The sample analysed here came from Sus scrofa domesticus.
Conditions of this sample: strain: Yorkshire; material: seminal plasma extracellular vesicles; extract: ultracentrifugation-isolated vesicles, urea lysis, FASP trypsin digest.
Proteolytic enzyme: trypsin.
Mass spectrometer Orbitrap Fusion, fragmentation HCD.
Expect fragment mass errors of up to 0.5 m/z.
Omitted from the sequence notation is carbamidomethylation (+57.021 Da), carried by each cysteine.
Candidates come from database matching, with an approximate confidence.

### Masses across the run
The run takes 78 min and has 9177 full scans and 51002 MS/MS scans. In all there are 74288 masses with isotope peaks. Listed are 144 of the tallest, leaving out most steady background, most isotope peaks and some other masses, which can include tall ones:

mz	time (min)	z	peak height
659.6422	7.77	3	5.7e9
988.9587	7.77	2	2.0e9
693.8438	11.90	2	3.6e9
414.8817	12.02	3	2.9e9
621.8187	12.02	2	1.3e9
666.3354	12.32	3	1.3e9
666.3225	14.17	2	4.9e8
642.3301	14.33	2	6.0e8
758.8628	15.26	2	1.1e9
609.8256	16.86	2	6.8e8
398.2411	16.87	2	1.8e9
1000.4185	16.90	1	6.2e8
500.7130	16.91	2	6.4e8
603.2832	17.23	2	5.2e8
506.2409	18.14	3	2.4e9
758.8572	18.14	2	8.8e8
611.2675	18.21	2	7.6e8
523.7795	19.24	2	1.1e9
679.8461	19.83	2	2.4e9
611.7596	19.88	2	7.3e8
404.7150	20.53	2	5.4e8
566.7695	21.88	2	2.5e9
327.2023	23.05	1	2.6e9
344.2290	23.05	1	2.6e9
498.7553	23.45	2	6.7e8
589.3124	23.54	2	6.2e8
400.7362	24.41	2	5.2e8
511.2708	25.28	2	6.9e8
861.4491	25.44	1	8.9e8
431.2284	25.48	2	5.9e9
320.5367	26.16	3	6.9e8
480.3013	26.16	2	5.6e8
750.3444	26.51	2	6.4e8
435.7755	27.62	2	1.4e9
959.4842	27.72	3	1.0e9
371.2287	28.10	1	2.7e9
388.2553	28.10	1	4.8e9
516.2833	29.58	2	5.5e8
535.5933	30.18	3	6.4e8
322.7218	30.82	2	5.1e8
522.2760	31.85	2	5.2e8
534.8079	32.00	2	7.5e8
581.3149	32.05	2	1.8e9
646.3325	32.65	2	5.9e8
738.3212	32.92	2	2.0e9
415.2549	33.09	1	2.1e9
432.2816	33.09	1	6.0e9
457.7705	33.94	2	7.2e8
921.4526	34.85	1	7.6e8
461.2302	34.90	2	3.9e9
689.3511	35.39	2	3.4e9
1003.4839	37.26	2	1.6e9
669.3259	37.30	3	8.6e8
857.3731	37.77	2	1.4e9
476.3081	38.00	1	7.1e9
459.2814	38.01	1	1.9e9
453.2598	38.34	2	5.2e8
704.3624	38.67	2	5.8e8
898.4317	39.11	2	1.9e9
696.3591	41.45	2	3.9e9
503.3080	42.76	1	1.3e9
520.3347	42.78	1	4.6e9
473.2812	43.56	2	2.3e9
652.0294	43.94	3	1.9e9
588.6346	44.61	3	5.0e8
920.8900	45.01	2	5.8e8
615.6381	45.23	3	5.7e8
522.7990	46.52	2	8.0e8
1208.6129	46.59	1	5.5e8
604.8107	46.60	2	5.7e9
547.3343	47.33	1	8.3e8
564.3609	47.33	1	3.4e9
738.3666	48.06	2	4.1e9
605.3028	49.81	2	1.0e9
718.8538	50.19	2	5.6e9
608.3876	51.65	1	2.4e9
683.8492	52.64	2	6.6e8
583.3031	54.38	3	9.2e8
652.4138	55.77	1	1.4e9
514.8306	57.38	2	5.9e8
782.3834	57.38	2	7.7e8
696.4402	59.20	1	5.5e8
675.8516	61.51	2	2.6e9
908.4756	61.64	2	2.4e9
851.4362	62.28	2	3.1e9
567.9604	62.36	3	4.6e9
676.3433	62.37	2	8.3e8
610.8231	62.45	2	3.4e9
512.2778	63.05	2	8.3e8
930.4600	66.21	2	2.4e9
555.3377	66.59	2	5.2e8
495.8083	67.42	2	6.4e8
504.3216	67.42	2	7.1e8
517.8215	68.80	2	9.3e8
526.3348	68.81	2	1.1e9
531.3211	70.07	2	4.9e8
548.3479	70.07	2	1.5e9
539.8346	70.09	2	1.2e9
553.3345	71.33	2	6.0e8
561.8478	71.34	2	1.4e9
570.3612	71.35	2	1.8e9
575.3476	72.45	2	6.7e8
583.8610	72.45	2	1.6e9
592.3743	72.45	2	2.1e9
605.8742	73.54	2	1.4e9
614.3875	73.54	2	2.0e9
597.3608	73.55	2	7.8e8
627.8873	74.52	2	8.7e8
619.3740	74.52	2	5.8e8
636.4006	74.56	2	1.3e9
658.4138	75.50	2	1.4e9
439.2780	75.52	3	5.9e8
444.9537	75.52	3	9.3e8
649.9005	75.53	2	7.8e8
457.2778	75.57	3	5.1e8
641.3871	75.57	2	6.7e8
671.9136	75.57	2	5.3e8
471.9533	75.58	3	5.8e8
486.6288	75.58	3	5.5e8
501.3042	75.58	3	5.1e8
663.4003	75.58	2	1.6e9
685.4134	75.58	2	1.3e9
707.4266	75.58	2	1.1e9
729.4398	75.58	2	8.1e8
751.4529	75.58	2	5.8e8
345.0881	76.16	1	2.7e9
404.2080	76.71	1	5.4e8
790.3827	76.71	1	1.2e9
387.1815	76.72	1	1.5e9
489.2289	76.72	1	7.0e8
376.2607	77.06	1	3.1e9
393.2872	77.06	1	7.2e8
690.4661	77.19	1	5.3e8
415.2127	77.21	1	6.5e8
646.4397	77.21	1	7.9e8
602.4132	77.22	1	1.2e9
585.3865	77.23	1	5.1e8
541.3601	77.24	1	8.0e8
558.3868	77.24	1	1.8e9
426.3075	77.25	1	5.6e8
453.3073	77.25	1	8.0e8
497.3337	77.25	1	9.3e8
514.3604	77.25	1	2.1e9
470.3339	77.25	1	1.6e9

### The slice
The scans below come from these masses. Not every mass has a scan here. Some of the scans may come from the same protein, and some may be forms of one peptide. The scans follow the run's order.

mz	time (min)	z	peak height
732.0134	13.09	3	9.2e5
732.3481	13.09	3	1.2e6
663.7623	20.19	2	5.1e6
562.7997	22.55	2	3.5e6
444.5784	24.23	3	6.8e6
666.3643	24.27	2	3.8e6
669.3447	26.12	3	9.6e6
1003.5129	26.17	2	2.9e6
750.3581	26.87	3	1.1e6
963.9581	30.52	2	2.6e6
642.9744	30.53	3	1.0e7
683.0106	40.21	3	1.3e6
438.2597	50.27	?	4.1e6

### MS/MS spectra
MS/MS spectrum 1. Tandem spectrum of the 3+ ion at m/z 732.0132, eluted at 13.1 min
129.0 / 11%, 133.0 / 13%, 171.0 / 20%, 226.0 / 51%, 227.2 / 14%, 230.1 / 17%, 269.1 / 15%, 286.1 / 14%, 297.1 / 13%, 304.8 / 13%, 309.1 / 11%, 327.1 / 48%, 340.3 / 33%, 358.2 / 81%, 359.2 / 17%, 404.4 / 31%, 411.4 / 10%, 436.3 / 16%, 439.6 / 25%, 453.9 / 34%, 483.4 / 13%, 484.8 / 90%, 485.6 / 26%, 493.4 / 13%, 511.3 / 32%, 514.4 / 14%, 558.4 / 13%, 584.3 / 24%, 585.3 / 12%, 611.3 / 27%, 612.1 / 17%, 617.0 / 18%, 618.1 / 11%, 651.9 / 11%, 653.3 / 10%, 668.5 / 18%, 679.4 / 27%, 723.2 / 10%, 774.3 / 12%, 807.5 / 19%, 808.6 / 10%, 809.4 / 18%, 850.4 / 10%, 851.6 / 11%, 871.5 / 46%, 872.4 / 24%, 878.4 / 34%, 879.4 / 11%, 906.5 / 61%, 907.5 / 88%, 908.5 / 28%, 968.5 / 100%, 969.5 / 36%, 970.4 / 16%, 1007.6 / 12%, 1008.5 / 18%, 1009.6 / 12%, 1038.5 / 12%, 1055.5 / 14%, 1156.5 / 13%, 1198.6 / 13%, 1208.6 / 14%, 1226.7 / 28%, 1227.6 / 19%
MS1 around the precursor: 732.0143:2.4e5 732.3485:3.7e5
Putative peptide: ERPQPAQACTSPPSEAEPGGK
Match confidence: firm, 99%
Fragment assignments: 968.5 (y10); 484.8 (y10 2+); 358.2 (y4); 906.5 (y18 2+); 871.5 (y9); 969.5 (y10 iso1); 878.4 (b8); 340.3 (b6 2+); 511.3 (b4); 404.4 (b7 2+); 1226.7 (b11); 679.4 (b6); 872.4 (y9 iso1); 807.5 (b7); 1227.6 (b11 iso1); 359.2 (y4 iso1); 436.3 (y9 2+); 269.1 (b2-NH3); 1055.5 (y11); 1208.6 (b11-H2O); 286.1 (b2); 558.4 (y6); 1156.5 (y12); 304.8 (b5 2+); 493.4 (b4-H2O); 1038.5 (b9); 774.3 (y8); 879.4 (b8 iso1); 850.4 (a8); 808.6 (b7 iso1); 653.3 (b12-H2O 2+)

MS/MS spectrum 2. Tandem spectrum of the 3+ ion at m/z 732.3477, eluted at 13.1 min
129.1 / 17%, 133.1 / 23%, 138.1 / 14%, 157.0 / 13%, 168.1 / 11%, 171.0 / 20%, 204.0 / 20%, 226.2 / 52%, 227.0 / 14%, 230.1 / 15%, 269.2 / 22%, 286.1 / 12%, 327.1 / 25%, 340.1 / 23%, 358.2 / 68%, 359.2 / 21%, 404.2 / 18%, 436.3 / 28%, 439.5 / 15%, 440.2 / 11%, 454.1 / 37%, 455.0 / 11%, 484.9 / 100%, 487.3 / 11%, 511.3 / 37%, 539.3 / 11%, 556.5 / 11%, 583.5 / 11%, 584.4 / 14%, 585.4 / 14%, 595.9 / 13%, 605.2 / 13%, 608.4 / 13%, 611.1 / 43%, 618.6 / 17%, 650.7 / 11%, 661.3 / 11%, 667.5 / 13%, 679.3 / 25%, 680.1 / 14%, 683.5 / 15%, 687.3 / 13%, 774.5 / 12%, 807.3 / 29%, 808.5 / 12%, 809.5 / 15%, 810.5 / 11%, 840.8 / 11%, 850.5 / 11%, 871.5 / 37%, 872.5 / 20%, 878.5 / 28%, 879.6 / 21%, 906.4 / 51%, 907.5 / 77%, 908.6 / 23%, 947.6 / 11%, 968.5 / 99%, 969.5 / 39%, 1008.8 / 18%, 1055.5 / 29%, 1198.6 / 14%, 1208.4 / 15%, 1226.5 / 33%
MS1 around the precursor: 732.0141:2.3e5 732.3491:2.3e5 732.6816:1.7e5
Putative peptide: ERPQPAQACTSPPSEAEPGGK with an M+1 precursor
Match confidence: firm, 99%
Fragment assignments: 484.9 (y10 2+); 968.5 (y10); 358.2 (y4); 906.4 (y18 2+); 969.5 (y10 iso1); 511.3 (b4); 871.5 (y9); 1226.5 (b11); 807.3 (b7); 1055.5 (y11); 878.5 (b8); 436.3 (y9 2+); 679.3 (b6); 340.1 (y4-H2O or b6 2+); 269.2 (b2-NH3); 359.2 (y4 iso1); 872.5 (y9 iso1); 204.0 (y2); 404.2 (b7 2+); 129.1 (y1-H2O); 680.1 (b6 iso1); 608.4 (b5); 687.3 (y7); 286.1 (b2); 661.3 (b6-H2O); 850.5 (a8); 487.3 (y5)

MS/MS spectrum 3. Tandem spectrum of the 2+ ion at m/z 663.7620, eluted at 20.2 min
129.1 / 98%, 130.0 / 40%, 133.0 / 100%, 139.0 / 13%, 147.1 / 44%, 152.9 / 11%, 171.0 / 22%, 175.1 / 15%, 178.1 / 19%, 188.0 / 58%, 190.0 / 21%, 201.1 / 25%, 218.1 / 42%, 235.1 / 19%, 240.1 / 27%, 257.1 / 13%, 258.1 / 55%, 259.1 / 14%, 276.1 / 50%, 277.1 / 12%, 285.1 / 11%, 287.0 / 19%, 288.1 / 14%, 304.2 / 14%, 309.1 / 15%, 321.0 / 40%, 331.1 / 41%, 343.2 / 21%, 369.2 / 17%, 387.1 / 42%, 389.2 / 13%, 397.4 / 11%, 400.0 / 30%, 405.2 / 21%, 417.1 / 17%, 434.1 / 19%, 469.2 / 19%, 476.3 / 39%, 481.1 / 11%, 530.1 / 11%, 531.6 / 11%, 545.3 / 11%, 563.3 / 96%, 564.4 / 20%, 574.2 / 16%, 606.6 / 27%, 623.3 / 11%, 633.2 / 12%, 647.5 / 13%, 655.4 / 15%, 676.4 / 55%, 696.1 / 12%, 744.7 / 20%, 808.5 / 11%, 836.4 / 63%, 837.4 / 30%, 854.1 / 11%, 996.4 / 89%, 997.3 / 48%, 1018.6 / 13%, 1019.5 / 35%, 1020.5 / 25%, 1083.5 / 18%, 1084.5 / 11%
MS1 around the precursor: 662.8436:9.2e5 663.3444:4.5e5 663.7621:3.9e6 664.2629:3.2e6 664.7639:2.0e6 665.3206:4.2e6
Putative peptide: (ac)-AGCCCLSAEEK
Match confidence: firm, 99%
Fragment assignments: 129.1 (y1-H2O); 563.3 (y5); 996.4 (y8); 836.4 (y7); 258.1 (y2-H2O); 676.4 (y6); 276.1 (y2); 997.3 (y8 iso1); 147.1 (y1); 387.1 (y3-H2O); 331.1 (b3); 476.3 (y4); 837.4 (y7 iso1); 171.0 (b2); 405.2 (y3); 564.4 (y5 iso1); 633.2 (b5-H2O)

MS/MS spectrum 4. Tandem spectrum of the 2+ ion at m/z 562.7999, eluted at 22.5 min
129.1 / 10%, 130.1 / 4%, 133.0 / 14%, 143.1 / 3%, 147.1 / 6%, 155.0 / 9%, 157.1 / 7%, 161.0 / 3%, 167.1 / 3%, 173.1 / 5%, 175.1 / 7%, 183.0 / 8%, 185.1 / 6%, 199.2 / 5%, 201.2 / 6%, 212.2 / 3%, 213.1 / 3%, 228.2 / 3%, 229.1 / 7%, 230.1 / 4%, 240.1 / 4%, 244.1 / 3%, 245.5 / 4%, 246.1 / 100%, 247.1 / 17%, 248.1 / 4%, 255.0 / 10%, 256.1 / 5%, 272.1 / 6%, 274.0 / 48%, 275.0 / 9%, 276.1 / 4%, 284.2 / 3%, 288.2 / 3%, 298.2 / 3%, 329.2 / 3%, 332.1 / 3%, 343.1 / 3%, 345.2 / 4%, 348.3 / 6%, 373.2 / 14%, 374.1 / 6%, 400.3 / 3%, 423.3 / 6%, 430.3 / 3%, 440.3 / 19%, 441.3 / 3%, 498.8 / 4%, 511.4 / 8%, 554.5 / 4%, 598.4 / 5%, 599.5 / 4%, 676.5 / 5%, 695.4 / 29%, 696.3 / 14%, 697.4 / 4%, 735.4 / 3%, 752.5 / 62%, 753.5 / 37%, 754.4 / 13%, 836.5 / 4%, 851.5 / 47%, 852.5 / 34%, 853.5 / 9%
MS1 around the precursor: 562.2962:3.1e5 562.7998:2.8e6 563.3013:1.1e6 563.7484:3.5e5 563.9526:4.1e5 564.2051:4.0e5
Putative peptide: CLVGPSAPAPR
Match confidence: firm, 99%
Fragment assignments: 246.1 (a2); 752.5 (y8); 274.0 (b2); 851.5 (y9); 753.5 (y8 iso1); 695.4 (y7); 440.3 (y4); 133.0 (a1); 373.2 (b3); 696.3 (y7 iso1); 511.4 (y5); 175.1 (y1); 157.1 (y1-H2O); 272.1 (y2); 423.3 (y4-NH3); 598.4 (y6); 345.2 (a3); 441.3 (y4 iso1); 343.1 (y3); 735.4 (y8-NH3); 430.3 (b4)

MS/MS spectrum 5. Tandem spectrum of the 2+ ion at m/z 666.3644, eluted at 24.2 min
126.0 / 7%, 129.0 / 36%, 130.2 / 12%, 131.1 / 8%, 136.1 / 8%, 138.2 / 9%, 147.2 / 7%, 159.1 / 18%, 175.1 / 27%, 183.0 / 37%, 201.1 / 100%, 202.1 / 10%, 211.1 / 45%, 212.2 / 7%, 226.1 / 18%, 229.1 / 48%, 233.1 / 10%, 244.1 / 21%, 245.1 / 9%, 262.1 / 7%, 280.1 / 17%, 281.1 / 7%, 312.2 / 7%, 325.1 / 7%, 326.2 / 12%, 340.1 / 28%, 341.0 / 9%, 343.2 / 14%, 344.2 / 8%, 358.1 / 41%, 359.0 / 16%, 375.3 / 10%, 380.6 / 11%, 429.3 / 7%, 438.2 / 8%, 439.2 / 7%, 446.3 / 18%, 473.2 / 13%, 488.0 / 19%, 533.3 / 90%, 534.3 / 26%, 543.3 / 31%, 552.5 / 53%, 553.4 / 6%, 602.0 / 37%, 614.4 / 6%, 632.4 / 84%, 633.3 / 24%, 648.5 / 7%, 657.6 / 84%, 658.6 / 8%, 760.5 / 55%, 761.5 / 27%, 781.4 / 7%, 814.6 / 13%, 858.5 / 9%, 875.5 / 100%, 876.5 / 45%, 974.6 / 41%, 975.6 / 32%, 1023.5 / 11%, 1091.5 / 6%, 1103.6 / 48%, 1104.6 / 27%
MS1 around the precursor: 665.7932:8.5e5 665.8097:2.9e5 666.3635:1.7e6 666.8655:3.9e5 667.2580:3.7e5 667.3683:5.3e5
Putative peptide: EVEVDKVSALSR
Match confidence: firm, 99%
Fragment assignments: 875.5 (y8); 201.1 (a2); 533.3 (y5); 657.6 (precursor-H2O 2+); 632.4 (y6); 760.5 (y7); 552.5 (y10 2+); 1103.6 (y10); 229.1 (b2); 211.1 (b2-H2O); 876.5 (y8 iso1); 974.6 (y9); 358.1 (b3); 602.0 (y11 2+); 975.6 (y9 iso1); 340.1 (b3-H2O); 175.1 (y1); 1104.6 (y10 iso1); 761.5 (y7 iso1); 534.3 (y5 iso1); 633.3 (y6 iso1); 244.1 (y2-H2O); 488.0 (y9 2+); 446.3 (y4); 375.3 (y3); 858.5 (y8-NH3 or a8); 438.2 (y8 2+); 262.1 (y2); 781.4 (b7-H2O); 614.4 (y6-H2O)

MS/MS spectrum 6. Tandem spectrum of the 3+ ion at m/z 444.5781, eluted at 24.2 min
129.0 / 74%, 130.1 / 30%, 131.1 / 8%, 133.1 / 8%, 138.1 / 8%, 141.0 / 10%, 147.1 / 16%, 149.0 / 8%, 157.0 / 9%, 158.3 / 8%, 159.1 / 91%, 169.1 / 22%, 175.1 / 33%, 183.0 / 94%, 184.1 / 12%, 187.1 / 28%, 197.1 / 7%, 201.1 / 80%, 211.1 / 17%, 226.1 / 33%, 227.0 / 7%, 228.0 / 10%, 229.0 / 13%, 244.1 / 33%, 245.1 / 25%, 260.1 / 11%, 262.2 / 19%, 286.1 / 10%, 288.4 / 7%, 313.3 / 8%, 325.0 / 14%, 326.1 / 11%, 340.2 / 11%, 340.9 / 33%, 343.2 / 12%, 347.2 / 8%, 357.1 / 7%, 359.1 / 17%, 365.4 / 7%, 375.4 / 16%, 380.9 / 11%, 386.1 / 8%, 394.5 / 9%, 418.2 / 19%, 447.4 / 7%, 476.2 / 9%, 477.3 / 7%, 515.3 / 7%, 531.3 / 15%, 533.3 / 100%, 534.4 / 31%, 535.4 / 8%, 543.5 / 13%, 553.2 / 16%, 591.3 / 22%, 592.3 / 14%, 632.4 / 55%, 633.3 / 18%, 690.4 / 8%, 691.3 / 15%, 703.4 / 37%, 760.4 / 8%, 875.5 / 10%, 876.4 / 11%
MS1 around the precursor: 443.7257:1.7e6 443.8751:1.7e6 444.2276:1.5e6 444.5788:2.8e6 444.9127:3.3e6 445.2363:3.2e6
Same neutral mass as scan 5, in a different charge state and at about the same time. The peaks in common include scan 5's b2, y1, y2, y3, y5, y6, y7 and y8.
Putative peptide: EVEVDKVSALSR
Match confidence: firm, 99%
Fragment assignments: 533.3 (y5); 201.1 (a2); 632.4 (y6); 175.1 (y1); 534.4 (y5 iso1); 262.2 (y2); 633.3 (y6 iso1); 211.1 (b2-H2O); 375.4 (y3); 229.0 (b2); 380.9 (y7 2+); 340.2 (b3-H2O); 875.5 (y8); 760.4 (y7); 515.3 (y5-H2O)

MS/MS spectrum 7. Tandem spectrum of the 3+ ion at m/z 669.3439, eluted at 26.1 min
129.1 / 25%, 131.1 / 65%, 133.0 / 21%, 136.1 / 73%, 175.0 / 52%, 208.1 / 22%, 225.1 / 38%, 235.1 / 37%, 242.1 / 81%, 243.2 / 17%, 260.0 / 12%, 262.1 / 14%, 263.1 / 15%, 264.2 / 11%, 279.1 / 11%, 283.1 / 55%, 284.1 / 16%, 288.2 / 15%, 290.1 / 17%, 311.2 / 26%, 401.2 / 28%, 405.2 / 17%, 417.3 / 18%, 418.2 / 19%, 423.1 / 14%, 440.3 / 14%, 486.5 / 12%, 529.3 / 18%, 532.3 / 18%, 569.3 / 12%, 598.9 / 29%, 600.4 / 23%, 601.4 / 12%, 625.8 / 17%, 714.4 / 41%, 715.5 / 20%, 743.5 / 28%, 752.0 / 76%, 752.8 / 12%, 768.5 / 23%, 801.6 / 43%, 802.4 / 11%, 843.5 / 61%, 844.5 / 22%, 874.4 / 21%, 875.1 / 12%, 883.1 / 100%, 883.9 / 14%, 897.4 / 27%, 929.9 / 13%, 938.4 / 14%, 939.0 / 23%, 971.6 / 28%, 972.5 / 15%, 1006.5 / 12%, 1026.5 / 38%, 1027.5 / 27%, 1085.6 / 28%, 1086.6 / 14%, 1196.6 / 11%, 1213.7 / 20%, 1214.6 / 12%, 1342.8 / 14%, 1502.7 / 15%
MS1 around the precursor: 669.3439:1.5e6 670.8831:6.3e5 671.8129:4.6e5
Putative peptide: IQYVCEQNKENAQLIR
Match confidence: firm, 99%
Fragment assignments: 883.1 (y14 2+); 242.1 (b2); 752.0 (y12 2+); 136.1 (imm Y); 843.5 (y7); 175.0 (y1); 801.6 (y13 2+); 714.4 (y6); 225.1 (b2-NH3); 971.6 (y8); 401.2 (y3); 1085.6 (y9); 600.4 (y5); 844.5 (y7 iso1); 1213.7 (y10); 715.5 (y6 iso1); 529.3 (y4); 405.2 (b3); 1502.7 (y12); 288.2 (y2); 972.5 (y8 iso1); 1086.6 (y9 iso1); 1342.8 (y11); 486.5 (y8 2+); 1214.6 (y10 iso1); 1196.6 (y10-NH3)

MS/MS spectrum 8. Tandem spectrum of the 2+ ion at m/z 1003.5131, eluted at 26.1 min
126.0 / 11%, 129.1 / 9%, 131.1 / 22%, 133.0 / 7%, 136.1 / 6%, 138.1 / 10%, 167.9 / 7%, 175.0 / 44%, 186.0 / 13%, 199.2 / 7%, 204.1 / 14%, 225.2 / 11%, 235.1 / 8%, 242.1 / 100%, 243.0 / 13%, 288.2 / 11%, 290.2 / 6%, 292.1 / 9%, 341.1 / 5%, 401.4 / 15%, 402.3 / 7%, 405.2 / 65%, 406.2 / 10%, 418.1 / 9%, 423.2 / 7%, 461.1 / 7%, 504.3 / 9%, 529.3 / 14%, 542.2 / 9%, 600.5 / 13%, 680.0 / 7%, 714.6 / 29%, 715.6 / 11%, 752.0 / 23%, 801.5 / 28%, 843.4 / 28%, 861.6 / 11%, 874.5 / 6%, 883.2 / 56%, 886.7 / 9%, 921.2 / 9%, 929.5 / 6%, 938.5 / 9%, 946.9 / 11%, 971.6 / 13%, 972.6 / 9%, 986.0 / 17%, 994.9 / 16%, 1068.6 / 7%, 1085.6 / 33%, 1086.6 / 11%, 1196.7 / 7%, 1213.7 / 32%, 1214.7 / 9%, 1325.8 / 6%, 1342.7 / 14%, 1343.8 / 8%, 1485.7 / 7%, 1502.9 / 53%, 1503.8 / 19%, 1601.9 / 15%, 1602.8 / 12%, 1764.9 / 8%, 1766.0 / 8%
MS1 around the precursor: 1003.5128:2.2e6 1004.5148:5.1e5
The same neutral mass as scan 7, in a different charge state and at about the same time. The peaks in common include that scan's y8, y9, y10, y11, y12, y12 2+, y13 2+ and y14 2+.
Putative peptide: IQYVCEQNKENAQLIR
Match confidence: firm, 99%
Fragment assignments: 242.1 (b2); 405.2 (b3); 883.2 (y14 2+); 1502.9 (y12); 175.0 (y1); 1085.6 (y9); 1213.7 (y10); 714.6 (y6); 801.5 (y13 2+); 843.4 (y7); 752.0 (y12 2+); 1503.8 (y12 iso1); 1601.9 (y13); 401.4 (y3); 529.3 (y4); 1342.7 (y11); 600.5 (y5); 971.6 (y8); 1602.8 (y13 iso1); 946.9 (y15 2+); 1086.6 (y9 iso1); 225.2 (b2-NH3); 288.2 (y2); 715.6 (y6 iso1); 406.2 (b3 iso1); 504.3 (b4); 1214.7 (y10 iso1); 972.6 (y8 iso1); 1766.0 (y14 iso1); 1764.9 (y14); 1343.8 (y11 iso1); 1485.7 (y12-NH3); 1196.7 (y10-NH3); 1068.6 (y9-NH3); 1325.8 (y11-NH3); 136.1 (imm Y)

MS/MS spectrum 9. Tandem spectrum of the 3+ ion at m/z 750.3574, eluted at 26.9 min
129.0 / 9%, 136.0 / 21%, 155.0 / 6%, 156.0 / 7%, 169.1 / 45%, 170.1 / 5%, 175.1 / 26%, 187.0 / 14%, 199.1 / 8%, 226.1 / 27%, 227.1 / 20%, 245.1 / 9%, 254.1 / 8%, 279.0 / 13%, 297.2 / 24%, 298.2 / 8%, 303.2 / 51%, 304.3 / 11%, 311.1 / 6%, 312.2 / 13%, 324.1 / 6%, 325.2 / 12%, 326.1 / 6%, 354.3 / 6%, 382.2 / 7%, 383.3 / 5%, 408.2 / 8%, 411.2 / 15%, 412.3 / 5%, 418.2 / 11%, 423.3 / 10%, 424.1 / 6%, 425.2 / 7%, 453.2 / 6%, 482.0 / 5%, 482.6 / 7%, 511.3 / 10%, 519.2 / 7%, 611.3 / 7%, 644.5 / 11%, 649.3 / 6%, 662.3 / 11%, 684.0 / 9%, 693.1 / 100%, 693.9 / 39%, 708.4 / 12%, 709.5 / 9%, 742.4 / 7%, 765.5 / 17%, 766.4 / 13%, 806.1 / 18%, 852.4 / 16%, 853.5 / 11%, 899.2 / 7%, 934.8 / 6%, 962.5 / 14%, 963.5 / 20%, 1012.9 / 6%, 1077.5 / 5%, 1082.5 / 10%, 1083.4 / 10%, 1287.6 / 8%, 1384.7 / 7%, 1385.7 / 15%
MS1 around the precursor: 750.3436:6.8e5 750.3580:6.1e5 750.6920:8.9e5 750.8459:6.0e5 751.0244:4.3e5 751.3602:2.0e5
Putative peptide: AGPVGAGEPEPPLDYHEDDKR
Match confidence: firm, 99%
Fragment assignments: 693.1 (y11 2+); 303.2 (y2); 226.1 (b3); 175.1 (y1); 297.2 (a4); 136.0 (imm Y); 806.1 (y13 2+); 962.5 (b11 or y7); 708.4 (a9); 325.2 (b4); 418.2 (y3); 644.5 (b14 2+ or y10 2+); 662.3 (y5); 684.0 (y11-H2O 2+); 129.0 (b2); 611.3 (a8); 382.2 (b5); 899.2 (y15 2+); 1384.7 (y11); 354.3 (a5); 934.8 (y16 2+); 453.2 (b6); 1077.5 (y8)

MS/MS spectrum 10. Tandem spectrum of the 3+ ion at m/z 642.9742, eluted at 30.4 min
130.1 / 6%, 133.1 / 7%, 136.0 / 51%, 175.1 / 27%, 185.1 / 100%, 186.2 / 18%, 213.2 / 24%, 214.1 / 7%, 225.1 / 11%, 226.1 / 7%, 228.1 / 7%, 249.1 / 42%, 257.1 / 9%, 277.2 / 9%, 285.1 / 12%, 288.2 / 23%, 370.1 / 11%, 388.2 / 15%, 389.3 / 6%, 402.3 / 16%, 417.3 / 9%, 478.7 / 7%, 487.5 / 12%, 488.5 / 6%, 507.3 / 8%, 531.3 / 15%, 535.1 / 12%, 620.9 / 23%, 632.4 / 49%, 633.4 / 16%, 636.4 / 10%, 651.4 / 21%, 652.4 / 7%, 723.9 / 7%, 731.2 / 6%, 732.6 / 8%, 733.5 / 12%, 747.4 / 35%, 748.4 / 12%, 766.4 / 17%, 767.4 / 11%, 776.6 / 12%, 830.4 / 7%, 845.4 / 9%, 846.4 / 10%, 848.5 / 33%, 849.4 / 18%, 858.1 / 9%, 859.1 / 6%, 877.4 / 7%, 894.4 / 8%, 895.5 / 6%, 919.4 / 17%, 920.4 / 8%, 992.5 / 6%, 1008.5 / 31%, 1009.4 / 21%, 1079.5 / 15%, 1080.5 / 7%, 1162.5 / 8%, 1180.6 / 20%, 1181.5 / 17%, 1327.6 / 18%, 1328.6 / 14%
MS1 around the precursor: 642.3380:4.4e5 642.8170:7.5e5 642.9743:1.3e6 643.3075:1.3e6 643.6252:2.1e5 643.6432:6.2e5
Putative peptide: VIYSHFTCATDTENIR
Match confidence: firm, 99%
Fragment assignments: 185.1 (a2); 136.0 (imm Y); 632.4 (y5); 747.4 (y6 or b6); 848.5 (b7 or y7); 1008.5 (b8); 175.1 (y1); 213.2 (b2); 288.2 (y2); 1009.4 (b8 iso1); 1180.6 (y10 or b10); 1327.6 (y11); 919.4 (y8); 633.4 (y5 iso1); 402.3 (y3); 1079.5 (y9 or b9); 531.3 (y4); 1328.6 (y11 iso1); 776.6 (y13 2+); 858.1 (y14 2+); 920.4 (y8 iso1); 723.9 (y12-H2O 2+); 877.4 (b15 2+)

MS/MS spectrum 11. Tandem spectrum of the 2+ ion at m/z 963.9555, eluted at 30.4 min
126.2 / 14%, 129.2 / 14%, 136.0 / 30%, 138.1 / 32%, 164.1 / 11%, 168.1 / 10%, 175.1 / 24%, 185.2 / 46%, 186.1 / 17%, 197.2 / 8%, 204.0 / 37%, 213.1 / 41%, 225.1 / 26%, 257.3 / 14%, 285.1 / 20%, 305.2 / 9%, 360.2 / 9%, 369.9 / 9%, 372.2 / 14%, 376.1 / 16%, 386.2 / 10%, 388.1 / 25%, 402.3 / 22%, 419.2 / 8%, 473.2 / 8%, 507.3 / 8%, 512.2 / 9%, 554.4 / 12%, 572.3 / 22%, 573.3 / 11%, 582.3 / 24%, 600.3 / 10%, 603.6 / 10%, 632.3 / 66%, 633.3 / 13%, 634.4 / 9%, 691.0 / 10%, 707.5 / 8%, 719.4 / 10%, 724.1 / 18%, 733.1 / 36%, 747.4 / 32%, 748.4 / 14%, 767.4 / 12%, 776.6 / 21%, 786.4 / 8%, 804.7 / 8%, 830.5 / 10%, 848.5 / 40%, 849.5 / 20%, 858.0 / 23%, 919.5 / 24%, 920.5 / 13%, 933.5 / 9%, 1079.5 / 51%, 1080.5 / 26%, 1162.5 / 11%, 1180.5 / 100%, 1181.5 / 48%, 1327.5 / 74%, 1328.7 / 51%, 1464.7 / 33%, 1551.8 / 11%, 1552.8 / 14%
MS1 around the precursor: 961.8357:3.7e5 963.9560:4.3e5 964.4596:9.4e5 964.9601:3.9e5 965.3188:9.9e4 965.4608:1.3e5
The same neutral mass as scan 10, in a different charge state and at about the same time. Shared peaks include scan 10's b2, y1, y3, y5, y8, y11, y13 2+ and y14 2+.
Putative peptide: VIYSHFTCATDTENIR
Match confidence: firm, 99%
Fragment assignments: 1180.5 (y10); 1327.5 (y11); 632.3 (y5); 1328.7 (y11 iso1); 1079.5 (y9); 1181.5 (y10 iso1); 185.2 (a2); 213.1 (b2); 848.5 (b7 or y7); 733.1 (y12 2+); 1464.7 (y12); 747.4 (y6 or b6); 136.0 (imm Y); 1080.5 (y9 iso1); 919.5 (y8); 582.3 (b5-H2O); 175.1 (y1); 858.0 (y14 2+); 572.3 (a5); 402.3 (y3); 776.6 (y13 2+); 376.1 (b3); 920.5 (y8 iso1); 633.3 (y5 iso1); 1162.5 (b10-H2O or y10-H2O); 1551.8 (y13); 600.3 (b5); 719.4 (a6); 830.5 (b7-H2O or y7-H2O)

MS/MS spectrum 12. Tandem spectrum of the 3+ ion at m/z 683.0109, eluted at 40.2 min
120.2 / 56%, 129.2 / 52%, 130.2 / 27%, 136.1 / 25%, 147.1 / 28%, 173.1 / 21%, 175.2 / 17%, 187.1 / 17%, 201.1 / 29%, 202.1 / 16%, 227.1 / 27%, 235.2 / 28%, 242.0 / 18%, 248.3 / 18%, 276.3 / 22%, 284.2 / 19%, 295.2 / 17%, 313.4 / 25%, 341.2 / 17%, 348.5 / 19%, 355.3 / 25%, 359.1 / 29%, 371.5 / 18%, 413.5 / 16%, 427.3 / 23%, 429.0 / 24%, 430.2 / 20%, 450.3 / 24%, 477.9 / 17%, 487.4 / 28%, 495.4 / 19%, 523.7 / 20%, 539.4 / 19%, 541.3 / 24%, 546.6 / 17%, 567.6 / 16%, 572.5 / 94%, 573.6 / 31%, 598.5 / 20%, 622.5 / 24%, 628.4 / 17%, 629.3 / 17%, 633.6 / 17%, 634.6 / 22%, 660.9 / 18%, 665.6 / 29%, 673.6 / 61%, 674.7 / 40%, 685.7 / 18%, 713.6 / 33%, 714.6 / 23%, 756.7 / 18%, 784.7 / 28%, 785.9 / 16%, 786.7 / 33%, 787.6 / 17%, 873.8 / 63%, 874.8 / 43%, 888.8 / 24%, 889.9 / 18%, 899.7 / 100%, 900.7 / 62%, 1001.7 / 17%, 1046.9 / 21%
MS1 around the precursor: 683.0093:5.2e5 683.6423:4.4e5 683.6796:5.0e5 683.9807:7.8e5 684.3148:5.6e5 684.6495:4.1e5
Putative peptide: SRGEGPEADFQSLTPSQIK
Match confidence: firm, 99%
Fragment assignments: 899.7 (b9); 572.5 (y5); 873.8 (y8); 900.7 (b9 iso1); 673.6 (y6); 120.2 (imm F); 874.8 (y8 iso1); 786.7 (y7); 713.6 (b7); 573.6 (y5 iso1); 487.4 (b5); 784.7 (b8); 622.5 (b12-H2O 2+); 450.3 (b9 2+); 371.5 (y3-NH3); 1001.7 (y9); 787.6 (y7 iso1)

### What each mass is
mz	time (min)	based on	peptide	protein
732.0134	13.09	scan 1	ERPQPAQACTSPPSEAEPGGK	DUF4706 domain-containing protein (A0A4X1U9P0)
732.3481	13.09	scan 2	ERPQPAQACTSPPSEAEPGGK with an M+1 precursor	DUF4706 domain-containing protein (A0A4X1U9P0)
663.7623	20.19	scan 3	(ac)-AGCCCLSAEEK	GNA14
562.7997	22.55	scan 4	CLVGPSAPAPR	DUF4706 domain-containing protein (A0A4X1U9P0)
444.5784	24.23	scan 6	EVEVDKVSALSR	GNA14
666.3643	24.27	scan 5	EVEVDKVSALSR	GNA14
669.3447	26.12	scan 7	IQYVCEQNKENAQLIR	GNA14
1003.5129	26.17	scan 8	IQYVCEQNKENAQLIR	GNA14
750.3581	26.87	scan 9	AGPVGAGEPEPPLDYHEDDKR	ANO1
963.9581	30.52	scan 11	VIYSHFTCATDTENIR	GNA14
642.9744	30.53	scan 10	VIYSHFTCATDTENIR	GNA14
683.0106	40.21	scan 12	SRGEGPEADFQSLTPSQIK	DUF4706 domain-containing protein (A0A4X1U9P0)
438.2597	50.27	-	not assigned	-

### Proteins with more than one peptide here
- Scans 1, 2, 4 and 12: 3 peptides of DUF4706 domain-containing protein (A0A4X1U9P0). These scans cover residues 95-105, 219-237 and 284-304 of its 348 residues.
- Scans 3, 5, 6, 7, 8, 10 and 11: 4 peptides of Guanine nucleotide-binding protein subunit alpha (GNA14, A4L2Z4). These scans cover residues 2-12, 95-122 and 319-334 of its 355 residues.